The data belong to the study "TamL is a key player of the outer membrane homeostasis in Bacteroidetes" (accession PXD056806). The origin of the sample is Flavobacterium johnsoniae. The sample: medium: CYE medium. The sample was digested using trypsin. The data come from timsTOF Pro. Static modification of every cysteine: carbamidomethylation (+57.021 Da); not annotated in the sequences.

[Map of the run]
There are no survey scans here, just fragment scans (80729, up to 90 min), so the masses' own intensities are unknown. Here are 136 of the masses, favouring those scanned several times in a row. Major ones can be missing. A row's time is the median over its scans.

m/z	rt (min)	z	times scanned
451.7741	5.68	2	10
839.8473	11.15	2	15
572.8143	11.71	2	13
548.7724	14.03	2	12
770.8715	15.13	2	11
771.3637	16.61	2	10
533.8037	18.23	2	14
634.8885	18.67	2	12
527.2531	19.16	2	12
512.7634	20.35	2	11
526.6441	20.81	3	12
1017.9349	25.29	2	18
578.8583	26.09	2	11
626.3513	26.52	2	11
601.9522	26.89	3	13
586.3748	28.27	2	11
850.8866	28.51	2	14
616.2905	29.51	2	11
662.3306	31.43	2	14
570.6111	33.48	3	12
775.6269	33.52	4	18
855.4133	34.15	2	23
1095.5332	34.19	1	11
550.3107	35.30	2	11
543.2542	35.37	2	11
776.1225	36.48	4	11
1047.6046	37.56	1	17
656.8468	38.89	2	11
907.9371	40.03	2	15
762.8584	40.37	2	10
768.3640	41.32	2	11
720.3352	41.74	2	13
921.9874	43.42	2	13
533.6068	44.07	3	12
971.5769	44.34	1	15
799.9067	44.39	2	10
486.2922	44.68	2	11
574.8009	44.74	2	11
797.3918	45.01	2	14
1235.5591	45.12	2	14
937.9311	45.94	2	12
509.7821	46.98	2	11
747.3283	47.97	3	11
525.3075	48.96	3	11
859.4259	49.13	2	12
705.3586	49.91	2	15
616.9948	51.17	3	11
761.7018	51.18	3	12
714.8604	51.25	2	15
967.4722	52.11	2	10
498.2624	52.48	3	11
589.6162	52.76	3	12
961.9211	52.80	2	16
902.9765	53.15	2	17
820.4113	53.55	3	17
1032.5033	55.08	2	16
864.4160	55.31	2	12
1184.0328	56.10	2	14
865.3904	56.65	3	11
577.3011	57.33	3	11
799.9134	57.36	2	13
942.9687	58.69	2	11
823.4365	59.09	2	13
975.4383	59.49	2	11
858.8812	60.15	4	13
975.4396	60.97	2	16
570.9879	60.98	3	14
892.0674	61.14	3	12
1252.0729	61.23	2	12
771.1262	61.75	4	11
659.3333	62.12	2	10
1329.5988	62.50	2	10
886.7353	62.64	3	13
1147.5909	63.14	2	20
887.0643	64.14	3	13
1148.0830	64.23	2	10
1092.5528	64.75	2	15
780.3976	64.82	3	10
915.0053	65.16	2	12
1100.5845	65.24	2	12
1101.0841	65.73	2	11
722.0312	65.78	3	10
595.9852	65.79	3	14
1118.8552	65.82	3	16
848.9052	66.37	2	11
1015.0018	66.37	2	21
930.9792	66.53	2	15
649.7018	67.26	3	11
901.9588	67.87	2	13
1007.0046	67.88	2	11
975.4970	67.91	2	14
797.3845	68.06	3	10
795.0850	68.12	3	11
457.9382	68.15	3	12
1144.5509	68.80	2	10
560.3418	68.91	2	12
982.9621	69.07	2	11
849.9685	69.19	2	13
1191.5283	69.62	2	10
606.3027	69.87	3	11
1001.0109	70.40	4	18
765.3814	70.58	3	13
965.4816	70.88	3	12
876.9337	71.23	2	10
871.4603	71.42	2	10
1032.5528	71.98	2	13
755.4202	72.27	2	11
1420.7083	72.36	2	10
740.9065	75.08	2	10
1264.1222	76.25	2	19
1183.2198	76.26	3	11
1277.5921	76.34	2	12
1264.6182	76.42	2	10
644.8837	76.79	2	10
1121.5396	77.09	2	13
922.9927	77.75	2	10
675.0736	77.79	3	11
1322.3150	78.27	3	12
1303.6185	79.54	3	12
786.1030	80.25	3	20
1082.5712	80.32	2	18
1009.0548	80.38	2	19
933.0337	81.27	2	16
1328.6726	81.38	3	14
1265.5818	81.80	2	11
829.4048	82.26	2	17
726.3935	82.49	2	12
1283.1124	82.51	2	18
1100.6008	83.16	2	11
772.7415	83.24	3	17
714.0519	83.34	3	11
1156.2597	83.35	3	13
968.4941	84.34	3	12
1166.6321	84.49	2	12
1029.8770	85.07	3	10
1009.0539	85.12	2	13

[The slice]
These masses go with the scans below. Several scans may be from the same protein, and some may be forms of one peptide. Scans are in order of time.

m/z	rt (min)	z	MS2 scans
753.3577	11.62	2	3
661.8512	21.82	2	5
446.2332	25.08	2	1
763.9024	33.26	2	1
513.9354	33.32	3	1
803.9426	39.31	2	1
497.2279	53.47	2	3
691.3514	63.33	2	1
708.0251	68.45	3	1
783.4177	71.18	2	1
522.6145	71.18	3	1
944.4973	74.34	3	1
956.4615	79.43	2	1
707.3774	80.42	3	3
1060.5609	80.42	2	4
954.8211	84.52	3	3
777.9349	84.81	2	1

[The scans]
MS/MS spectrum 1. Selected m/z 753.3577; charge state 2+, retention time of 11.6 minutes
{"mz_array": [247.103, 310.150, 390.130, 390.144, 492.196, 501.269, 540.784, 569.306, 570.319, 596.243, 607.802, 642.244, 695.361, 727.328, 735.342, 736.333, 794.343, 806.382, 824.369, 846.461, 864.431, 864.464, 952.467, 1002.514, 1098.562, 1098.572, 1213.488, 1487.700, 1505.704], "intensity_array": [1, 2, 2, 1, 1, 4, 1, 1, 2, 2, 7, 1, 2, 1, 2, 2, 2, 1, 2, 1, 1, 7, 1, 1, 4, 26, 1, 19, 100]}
Explained peaks: 864.464 y8; 501.269 y9++ +H; 1098.572 y10 +P; 642.244 b5; 846.461 y8-H2O; 540.784 y10-H2O++; 390.130 b3-H2O; 794.343 b7-H2O; 1213.488 b11-H2O; 1505.704 prec
Putative peptide: EYDPHGICTASKK
Conf.: probable

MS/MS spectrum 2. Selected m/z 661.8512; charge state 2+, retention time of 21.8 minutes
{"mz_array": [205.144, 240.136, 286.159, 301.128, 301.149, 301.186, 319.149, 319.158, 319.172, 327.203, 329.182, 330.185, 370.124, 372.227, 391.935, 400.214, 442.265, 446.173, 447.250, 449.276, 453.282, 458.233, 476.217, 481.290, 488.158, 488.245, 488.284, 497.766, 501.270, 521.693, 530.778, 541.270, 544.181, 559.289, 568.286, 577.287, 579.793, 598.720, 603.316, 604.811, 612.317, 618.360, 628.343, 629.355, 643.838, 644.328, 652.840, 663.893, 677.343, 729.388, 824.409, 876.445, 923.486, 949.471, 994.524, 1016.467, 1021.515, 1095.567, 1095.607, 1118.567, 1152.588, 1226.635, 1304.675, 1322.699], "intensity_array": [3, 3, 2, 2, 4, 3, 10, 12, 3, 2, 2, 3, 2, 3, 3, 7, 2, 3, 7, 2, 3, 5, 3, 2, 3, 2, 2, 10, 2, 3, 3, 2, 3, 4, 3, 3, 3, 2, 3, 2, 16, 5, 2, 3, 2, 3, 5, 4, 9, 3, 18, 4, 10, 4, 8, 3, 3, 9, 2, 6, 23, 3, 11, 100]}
Explained peaks: no ion series assigned
Putative peptide: not identified

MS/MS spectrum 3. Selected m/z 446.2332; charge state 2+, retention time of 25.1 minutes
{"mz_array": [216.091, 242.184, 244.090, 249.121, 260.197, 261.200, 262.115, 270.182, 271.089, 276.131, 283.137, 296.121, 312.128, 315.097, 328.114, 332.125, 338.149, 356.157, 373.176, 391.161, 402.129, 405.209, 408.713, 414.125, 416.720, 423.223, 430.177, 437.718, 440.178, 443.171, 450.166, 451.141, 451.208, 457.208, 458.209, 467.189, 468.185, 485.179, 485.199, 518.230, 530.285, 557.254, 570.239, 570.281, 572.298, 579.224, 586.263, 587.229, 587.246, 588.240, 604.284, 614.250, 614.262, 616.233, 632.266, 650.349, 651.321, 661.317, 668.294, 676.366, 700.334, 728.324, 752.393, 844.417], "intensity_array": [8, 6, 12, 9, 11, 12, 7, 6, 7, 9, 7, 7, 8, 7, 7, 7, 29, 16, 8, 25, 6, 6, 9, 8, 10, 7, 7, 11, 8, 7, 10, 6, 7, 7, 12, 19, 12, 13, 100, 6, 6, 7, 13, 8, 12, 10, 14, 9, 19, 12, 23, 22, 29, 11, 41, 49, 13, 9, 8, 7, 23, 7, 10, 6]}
Explained peaks: 260.197 y2 +LK; 650.349 y5 +NEF; 356.157 b4; 485.199 b5 +E; 632.266 b6 +F; 242.184 y2-H2O; 408.713 y7-H2O++; 338.149 b4-H2O; 467.189 b5-H2O; 614.262 b6-H2O; 728.324 b7-NH3; 437.718 prec-NH3++; 391.161 int(NEF)
Putative peptide: GT[Dehydrated]TNEFLK
Conf.: uncertain
Runners-up: GTT[Dehydrated]NEFLK (outside chance)
Same sequence; the site is what is uncertain.

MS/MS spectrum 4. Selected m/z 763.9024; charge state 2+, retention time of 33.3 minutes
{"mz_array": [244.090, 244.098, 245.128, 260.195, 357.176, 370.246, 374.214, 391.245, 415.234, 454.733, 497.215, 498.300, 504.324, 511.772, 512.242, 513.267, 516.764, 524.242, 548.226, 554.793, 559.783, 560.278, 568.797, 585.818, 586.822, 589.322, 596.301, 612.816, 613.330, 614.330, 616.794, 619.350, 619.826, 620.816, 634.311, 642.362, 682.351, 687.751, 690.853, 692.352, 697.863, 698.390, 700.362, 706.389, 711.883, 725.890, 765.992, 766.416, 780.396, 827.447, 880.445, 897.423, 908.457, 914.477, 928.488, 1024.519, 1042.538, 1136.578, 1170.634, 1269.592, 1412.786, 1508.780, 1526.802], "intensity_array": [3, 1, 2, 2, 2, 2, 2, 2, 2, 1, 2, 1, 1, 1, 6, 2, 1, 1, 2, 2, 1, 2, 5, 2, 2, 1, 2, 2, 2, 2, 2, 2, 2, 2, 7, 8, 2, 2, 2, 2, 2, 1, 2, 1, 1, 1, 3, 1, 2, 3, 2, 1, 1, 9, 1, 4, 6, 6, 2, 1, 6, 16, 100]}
Explained peaks: 260.195 y2 +IK; 504.324 y4 +LM; 619.350 y5 +D; 827.447 y7 +AH; 914.477 y8 +S; 1042.538 y9 +Q; 1170.634 y10 +K; 585.818 y10++; 642.362 y11++ +L; 706.389 y12++ +Q; 244.090 b2 +DQ; 357.176 b3 +L; 613.330 b5 +KQ; 700.362 b6 +S; 908.457 b8 +AH; 454.733 b8++; 512.242 b9++ +D; 1136.578 b10 +L; 568.797 b10++; 634.311 b11++ +M; 690.853 b12++ +I; 374.214 y3-NH3; 1024.519 y9-H2O; 513.267 y9-NH3++; 596.301 b5-NH3; 682.351 b6-H2O; 559.783 b10-H2O++; 560.278 b10-NH3++; 1526.802 prec; 370.246 int(QLK); 497.215 int(HDLM); 498.300 int(QLKQ)
Putative peptide: DQLKQSAHDLMIK
Conf.: secure

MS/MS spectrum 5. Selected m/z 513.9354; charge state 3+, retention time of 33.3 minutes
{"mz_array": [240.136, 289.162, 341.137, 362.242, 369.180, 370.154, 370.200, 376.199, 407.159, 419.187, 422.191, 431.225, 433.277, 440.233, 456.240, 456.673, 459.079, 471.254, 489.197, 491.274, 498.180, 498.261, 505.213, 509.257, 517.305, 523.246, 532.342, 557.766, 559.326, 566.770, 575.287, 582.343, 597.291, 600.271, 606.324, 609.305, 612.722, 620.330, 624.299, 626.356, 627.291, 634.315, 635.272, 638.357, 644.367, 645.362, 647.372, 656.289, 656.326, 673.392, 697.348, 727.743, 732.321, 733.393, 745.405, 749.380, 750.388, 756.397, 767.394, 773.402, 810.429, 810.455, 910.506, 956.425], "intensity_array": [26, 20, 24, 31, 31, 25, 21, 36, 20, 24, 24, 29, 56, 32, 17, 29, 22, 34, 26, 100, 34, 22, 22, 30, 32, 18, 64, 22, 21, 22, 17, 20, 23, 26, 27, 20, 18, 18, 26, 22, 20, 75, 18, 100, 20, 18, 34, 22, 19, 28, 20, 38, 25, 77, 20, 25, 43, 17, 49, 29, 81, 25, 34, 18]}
Explained peaks: 362.242 y3 +KSK; 491.274 y4 +E; 638.357 y5 +F; 767.394 y6 +E; 498.261 y8++ +VE; 644.367 b6; 773.402 b7 +E; 697.348 b12++; 620.330 y5-H2O; 749.380 y6-H2O; 626.356 b6-H2O
Putative peptide: KDTLSVEEFEKSK
Conf.: secure

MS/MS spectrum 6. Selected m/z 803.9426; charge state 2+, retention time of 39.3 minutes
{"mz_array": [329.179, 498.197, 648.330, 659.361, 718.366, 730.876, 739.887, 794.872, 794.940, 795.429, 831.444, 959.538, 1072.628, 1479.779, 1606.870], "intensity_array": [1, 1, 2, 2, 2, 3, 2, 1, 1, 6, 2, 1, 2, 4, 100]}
Explained peaks: 718.366 y6; 831.444 y7 +L; 959.538 y8 +K; 1072.628 y9 +I; 739.887 y12++ +YQD; 648.330 b5; 730.876 b12++; 329.179 y3-H2O; 794.940 prec-H2O++; 795.429 prec-NH3++; 1606.870 prec
Putative peptide: KYQDIKLEELEAK
Conf.: secure

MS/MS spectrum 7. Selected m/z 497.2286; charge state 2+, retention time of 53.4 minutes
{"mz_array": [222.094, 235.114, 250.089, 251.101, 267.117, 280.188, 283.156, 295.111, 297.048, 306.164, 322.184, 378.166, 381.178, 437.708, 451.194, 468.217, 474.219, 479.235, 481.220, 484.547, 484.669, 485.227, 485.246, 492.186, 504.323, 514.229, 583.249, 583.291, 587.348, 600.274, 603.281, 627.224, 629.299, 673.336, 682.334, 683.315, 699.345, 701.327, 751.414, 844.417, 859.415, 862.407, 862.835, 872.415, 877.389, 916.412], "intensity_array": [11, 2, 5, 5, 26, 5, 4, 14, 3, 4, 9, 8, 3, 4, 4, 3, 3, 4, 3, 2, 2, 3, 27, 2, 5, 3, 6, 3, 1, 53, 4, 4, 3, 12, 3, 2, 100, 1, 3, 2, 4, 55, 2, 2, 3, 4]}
Explained peaks: 322.184 y2 +FR; 485.246 y3 +Y; 600.274 y4 +D; 699.345 y5 +V; 862.407 y6 +Y; 295.111 b2 +MY; 468.217 y3-NH3; 583.249 y4-NH3; 267.117 a2; 378.166 int(YVD)
Putative peptide: MYVDYFR
Conf.: secure

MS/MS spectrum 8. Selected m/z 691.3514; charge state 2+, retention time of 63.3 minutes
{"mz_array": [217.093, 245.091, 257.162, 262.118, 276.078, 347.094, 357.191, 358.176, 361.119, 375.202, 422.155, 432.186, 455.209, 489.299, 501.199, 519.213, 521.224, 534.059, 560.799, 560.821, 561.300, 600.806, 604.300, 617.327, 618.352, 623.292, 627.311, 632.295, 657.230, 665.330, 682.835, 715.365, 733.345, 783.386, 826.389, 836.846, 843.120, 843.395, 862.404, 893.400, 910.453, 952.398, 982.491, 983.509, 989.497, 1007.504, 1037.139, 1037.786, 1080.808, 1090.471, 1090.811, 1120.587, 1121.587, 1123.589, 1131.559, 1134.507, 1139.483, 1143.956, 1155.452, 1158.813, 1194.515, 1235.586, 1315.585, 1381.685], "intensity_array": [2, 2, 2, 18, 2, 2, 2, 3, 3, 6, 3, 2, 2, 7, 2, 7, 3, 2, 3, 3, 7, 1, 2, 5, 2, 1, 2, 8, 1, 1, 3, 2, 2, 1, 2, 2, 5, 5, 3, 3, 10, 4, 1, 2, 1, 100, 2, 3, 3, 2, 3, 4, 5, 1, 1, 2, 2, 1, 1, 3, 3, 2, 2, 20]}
Explained peaks: 489.299 y4; 618.352 y5 +E; 910.453 y7 +YE; 1007.504 y8 +P; 1120.587 y9 +I; 560.799 y9++; 262.118 b2 +FN; 375.202 b3 +I; 893.400 b7; 1235.586 b10 +ITQ; 257.162 y2-H2O; 989.497 y8-H2O; 245.091 b2-NH3; 357.191 b3-H2O; 358.176 b3-NH3; 682.835 prec-NH3++; 422.155 int(YEE); 632.295 int(PYEEI); 1121.587 y9 13C
Putative peptide: FNIPYEEITQK
Conf.: secure

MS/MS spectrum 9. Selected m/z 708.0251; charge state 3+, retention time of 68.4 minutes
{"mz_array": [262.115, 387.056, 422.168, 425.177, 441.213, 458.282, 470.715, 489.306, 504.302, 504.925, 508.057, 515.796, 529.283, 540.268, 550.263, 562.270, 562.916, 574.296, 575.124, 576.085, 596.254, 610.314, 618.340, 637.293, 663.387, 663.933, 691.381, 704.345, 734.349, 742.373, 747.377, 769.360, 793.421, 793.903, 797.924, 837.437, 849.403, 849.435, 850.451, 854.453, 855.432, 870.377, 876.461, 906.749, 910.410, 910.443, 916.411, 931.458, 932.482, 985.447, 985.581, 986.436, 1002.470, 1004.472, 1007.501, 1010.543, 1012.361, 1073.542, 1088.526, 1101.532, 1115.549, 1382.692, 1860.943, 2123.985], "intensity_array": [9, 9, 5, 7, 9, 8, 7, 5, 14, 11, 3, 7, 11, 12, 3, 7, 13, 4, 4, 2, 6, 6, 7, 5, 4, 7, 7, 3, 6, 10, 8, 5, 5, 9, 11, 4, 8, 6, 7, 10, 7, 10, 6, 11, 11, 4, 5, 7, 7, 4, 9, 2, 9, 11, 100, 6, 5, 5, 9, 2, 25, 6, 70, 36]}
Compared with scan 8, the neutral mass is about 740.37 Da heavier. Recurring here: scan 8's y4, y5, y7 and y8. Moved by the same mass: scan 8's b2 to 1002.470 (b8 here), b3 to 1115.549 (b9 here), y9 to 1860.943 (y15 here).
Explained peaks: 489.306 y4; 618.340 y5 +E; 747.377 y6 +E; 910.443 y7 +Y; 1007.501 y8 +P; 849.435 y14++; 1860.943 y15 +Y; 262.115 b2 +NF; 425.177 b3 +Y; 1002.470 b8; 1115.549 b9 +I; 985.447 b8-NH3
Putative peptide: NFYSTKFNIPYEEITQK
Conf.: secure

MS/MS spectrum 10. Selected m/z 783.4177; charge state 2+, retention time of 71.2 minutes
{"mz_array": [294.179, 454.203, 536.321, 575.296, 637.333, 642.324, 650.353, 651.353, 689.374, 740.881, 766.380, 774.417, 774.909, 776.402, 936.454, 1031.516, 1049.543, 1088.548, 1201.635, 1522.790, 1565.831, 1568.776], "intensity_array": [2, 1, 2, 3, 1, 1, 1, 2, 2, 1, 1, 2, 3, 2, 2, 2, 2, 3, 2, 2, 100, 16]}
Explained peaks: 294.179 y2 +FK; 650.353 y6; 575.296 b5; 1031.516 b9; 1088.548 b10 +G; 1201.635 b11 +I; 774.417 prec-H2O++; 774.909 prec-NH3++; 1565.831 prec
Putative peptide: KGFQNLLDDGIAFK
Conf.: probable

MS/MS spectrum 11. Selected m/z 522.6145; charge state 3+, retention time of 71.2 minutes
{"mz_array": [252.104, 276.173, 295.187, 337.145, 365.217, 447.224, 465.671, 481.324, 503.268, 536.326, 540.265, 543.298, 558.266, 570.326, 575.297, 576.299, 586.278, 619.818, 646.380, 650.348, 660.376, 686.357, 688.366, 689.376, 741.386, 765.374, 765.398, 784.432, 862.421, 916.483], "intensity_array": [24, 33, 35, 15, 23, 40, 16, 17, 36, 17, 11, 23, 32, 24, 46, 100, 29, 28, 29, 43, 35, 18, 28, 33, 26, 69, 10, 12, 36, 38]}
Explained peaks: 365.217 y3 +AFK; 650.348 y6 +DGI; 765.374 y7 +D; 575.297 b5; 916.483 b8 +LLD; 558.266 b5-NH3; 784.432 b7-NH3
Putative peptide: KGFQNLLDDGIAFK
Conf.: probable

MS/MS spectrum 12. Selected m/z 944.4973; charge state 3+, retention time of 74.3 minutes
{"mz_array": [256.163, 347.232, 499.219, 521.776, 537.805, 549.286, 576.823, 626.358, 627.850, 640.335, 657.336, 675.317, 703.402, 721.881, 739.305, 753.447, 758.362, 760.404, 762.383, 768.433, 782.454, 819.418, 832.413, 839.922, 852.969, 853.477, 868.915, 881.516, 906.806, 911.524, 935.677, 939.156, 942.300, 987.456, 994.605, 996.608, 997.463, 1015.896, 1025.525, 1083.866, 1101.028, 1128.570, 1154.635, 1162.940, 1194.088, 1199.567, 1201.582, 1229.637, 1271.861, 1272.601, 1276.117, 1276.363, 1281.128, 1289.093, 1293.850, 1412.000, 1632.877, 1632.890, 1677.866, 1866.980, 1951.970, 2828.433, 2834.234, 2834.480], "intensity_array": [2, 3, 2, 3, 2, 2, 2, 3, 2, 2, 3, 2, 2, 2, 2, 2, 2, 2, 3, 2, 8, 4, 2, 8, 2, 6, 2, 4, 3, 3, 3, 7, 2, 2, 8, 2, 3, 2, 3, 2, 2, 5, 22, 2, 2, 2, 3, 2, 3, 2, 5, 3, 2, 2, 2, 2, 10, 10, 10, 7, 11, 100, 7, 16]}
Explained peaks: 347.232 y3 +SLK; 703.402 y6 +QEV; 1128.570 y9 +YFD; 762.383 y13++; 1677.866 y15 +PG; 1025.525 y18++ +VIC; 906.806 y25+++; 626.358 b6; 782.454 b8 +GV; 881.516 b9 +V; 994.605 b10 +I; 1154.635 b11 +C; 760.404 b15++; 1632.890 b16 +L; 1866.980 b18 +AY; 1194.088 y22-H2O++
Putative peptide: IKGQAQGVVICPGPNLAYFDQEVSLK
Conf.: probable

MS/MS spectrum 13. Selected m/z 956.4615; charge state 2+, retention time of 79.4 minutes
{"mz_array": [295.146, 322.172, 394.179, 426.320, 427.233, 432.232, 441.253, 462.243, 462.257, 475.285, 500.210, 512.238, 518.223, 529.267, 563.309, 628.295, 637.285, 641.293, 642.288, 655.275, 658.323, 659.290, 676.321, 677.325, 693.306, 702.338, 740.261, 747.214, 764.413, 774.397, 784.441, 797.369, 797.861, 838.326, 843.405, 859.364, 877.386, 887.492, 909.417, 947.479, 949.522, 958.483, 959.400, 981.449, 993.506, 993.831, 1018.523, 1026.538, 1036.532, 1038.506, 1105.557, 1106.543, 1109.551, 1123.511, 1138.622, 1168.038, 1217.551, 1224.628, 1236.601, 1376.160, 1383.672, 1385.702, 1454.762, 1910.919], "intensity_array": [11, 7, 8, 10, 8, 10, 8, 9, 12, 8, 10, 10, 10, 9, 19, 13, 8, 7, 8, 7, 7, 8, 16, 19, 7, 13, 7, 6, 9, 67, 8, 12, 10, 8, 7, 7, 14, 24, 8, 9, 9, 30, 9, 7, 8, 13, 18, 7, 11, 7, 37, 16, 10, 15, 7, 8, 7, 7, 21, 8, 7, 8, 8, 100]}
Explained peaks: 462.257 y4; 563.309 y5 +T; 774.397 y7 +PN; 887.492 y8 +L; 1018.523 y9 +M; 1105.557 y10 +S; 1236.601 y11 +M; 1383.672 y12 +F; 529.267 b5; 676.321 b6 +F; 512.238 b5-NH3; 658.323 b6-H2O; 877.386 b8-NH3; 1217.551 b11-H2O; 628.295 int(PNTSDI)
Putative peptide: TALENFMSMLPNTSDIK
Conf.: secure

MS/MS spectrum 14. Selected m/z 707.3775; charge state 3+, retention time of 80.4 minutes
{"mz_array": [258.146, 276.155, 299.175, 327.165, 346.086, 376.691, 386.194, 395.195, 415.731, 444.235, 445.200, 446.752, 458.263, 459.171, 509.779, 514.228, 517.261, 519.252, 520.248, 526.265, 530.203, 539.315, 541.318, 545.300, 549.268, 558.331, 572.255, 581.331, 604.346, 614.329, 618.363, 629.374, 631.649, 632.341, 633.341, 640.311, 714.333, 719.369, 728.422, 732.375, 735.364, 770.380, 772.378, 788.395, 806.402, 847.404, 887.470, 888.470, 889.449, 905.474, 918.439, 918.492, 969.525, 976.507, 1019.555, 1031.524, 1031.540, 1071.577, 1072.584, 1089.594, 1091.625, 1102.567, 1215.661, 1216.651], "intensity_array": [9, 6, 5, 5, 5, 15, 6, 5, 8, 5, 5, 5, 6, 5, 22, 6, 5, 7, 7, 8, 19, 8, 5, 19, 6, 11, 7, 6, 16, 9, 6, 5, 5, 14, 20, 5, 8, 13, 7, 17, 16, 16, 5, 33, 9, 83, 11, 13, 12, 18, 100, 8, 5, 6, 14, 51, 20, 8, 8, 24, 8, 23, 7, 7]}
Explained peaks: 276.155 y2 +EK; 732.375 y6; 847.404 y7 +D; 918.439 y8 +A; 1031.524 y9 +L; 1102.567 y10 +A; 1215.661 y11 +I; 299.175 b3 +VAQ; 519.252 b5 +YG; 632.341 b6 +I; 719.369 b7 +S; 806.402 b8 +S; 905.474 b9 +V; 1089.594 b11 +IA; 258.146 y2-H2O; 445.200 b4-NH3; 614.329 b6-H2O; 788.395 b8-H2O; 887.470 b9-H2O; 1071.577 b11-H2O; 604.346 a6; 346.086 int(DDD); 459.171 int(DDDL); 1072.584 b11-H2O 13C
Putative peptide: VAQYGISSVIALADDDLIEK
Conf.: secure

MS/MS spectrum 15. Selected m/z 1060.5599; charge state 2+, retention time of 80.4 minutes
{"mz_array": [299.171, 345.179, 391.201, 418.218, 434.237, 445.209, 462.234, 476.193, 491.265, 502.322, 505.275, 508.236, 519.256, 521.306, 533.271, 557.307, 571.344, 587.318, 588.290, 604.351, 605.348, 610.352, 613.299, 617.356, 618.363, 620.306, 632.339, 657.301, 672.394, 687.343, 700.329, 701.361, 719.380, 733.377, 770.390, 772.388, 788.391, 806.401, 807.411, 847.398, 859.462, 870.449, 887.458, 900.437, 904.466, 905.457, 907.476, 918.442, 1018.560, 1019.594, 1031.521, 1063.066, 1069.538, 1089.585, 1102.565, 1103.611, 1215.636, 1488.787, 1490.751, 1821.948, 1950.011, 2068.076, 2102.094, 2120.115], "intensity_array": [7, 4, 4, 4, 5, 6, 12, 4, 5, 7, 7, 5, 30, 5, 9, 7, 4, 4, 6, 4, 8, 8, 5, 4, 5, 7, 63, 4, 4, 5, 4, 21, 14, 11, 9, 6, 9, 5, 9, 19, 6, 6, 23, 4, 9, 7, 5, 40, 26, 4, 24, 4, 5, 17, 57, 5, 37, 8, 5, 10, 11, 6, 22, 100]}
The same neutral mass as scan 14, in a different charge state and at about the same time. Shared peaks include that scan's b8, b9, b11, y7, y8, y9, y10 and y11.
Explained peaks: 502.322 y4; 617.356 y5 +D; 847.398 y7 +DD; 918.442 y8 +A; 1031.521 y9 +L; 1102.565 y10 +A; 1215.636 y11 +I; 1488.787 y14 +SSV; 1821.948 y17 +YGI; 1950.011 y18 +Q; 299.171 b3 +VAQ; 462.234 b4 +Y; 519.256 b5 +G; 632.339 b6 +I; 719.380 b7 +S; 806.401 b8 +S; 905.457 b9 +V; 1018.560 b10 +I; 1089.585 b11 +A; 900.437 y8-H2O; 445.209 b4-NH3; 701.361 b7-H2O; 788.391 b8-H2O; 887.458 b9-H2O; 434.237 a4; 2120.115 prec; 345.179 int(GISS)
Putative peptide: VAQYGISSVIALADDDLIEK
Conf.: secure

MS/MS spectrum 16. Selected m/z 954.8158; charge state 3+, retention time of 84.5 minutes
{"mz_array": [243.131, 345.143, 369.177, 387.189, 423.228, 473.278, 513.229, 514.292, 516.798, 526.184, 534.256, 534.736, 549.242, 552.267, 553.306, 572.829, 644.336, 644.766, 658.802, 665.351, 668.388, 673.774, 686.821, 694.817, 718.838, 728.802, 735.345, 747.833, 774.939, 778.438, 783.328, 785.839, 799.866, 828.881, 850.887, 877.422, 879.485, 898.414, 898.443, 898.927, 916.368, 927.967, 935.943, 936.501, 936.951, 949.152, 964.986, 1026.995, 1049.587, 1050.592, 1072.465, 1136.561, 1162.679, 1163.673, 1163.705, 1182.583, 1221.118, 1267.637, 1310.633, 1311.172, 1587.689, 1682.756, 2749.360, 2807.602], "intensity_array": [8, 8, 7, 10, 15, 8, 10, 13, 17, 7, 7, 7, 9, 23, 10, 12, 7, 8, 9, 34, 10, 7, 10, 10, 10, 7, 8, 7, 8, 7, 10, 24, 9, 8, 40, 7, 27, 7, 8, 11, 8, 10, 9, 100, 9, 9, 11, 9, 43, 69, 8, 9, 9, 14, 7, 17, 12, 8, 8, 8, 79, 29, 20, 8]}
Explained peaks: 423.228 y3 +EFK; 552.267 y4 +E; 665.351 y5 +L; 778.438 y6 +I; 879.485 y7 +T; 936.501 y8 +G; 1049.587 y9 +L; 1162.679 y10 +L; 774.939 y14++; 2749.360 y26; 243.131 b2 +IE; 387.189 b4 +SG; 513.229 b10++; 1587.689 b16; 850.887 b17++ +L; 534.256 y4-H2O; 572.829 y10-H2O++; 369.177 b4-H2O; 785.839 b16-NH3++; 1682.756 b17-H2O; 898.414 b18-H2O++; 898.927 b18-NH3++; 949.152 prec-NH3+++; 345.143 int(ATDG)
Putative peptide: IESGLNCGGHAFATDGLLLGTILEEFK
Conf.: secure

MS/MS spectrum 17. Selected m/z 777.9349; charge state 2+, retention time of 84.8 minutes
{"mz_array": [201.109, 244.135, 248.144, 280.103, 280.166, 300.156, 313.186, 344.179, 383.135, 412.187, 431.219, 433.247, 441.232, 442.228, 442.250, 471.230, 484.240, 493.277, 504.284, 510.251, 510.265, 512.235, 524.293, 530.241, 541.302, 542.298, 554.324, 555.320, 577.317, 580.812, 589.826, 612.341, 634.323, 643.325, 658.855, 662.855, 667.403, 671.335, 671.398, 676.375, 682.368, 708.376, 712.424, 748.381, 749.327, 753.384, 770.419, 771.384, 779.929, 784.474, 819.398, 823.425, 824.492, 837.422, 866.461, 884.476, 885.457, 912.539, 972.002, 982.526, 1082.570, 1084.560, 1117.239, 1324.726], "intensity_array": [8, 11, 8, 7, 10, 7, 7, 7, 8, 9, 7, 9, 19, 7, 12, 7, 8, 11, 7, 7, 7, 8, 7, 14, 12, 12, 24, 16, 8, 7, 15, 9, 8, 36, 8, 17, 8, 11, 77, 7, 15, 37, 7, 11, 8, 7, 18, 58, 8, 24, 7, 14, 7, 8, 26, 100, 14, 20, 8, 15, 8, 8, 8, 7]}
Explained peaks: 671.398 y6; 784.474 y7 +I; 912.539 y8 +Q; 344.179 b3 +TEL; 530.241 b5 +N[Deamidated]A; 643.325 b6 +I; 771.384 b7 +Q; 884.476 b8 +I; 1082.570 b10 +PT; 512.235 b5-H2O; 753.384 b7-H2O; 866.461 b8-H2O; 300.156 int(LN[Deamidated]A); 313.186 int(AIQ); 441.232 int(PTLE)
Putative peptide: TELN[Deamidated]AIQIPTLELV
Conf.: probable

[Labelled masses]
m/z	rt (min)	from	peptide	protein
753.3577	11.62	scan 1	EYDPHGICTASKK	Uncharacterized protein (A5FMM2)
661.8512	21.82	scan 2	no label	-
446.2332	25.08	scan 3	GT[Dehydrated]TNEFLK (only a guess)	Uncharacterized protein (A5FMM2), if the peptide is right
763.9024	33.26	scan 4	DQLKQSAHDLMIK	Uncharacterized protein (A5FMM2)
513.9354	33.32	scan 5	KDTLSVEEFEKSK	Uncharacterized protein (A5FMM2)
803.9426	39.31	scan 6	KYQDIKLEELEAK	Uncharacterized protein (A5FMM2)
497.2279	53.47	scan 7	MYVDYFR	Uncharacterized protein (A5FMM2)
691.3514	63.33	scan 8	FNIPYEEITQK	Uncharacterized protein (A5FMM2)
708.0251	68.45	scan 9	NFYSTKFNIPYEEITQK	Uncharacterized protein (A5FMM2)
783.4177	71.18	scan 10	KGFQNLLDDGIAFK	Uncharacterized protein (A5FMM2)
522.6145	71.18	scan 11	KGFQNLLDDGIAFK	Uncharacterized protein (A5FMM2)
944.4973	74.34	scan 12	IKGQAQGVVICPGPNLAYFDQEVSLK	Uncharacterized protein (A5FMM2)
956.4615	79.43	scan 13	TALENFMSMLPNTSDIK	Uncharacterized protein (A5FMM2)
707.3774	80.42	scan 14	VAQYGISSVIALADDDLIEK	Uncharacterized protein (A5FMM2)
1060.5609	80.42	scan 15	VAQYGISSVIALADDDLIEK	Uncharacterized protein (A5FMM2)
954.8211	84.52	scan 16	IESGLNCGGHAFATDGLLLGTILEEFK	Uncharacterized protein (A5FMM2)
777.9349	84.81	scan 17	TELN[Deamidated]AIQIPTLELV	Uncharacterized protein (A5FMM2)

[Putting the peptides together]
- Scans 1, 4, 5, 6, 7, 8, 9, 10, 11, 12, 13, 14, 15, 16 and 17: 13 peptides of Uncharacterized protein (Fjoh_0504, A5FMM2). These scans cover residues 26-45, 48-64, 100-130, 249-275, 279-291, 411-448, 473-498, 525-531 and 589-602 of its 602 residues. Scan 3 may belong here too.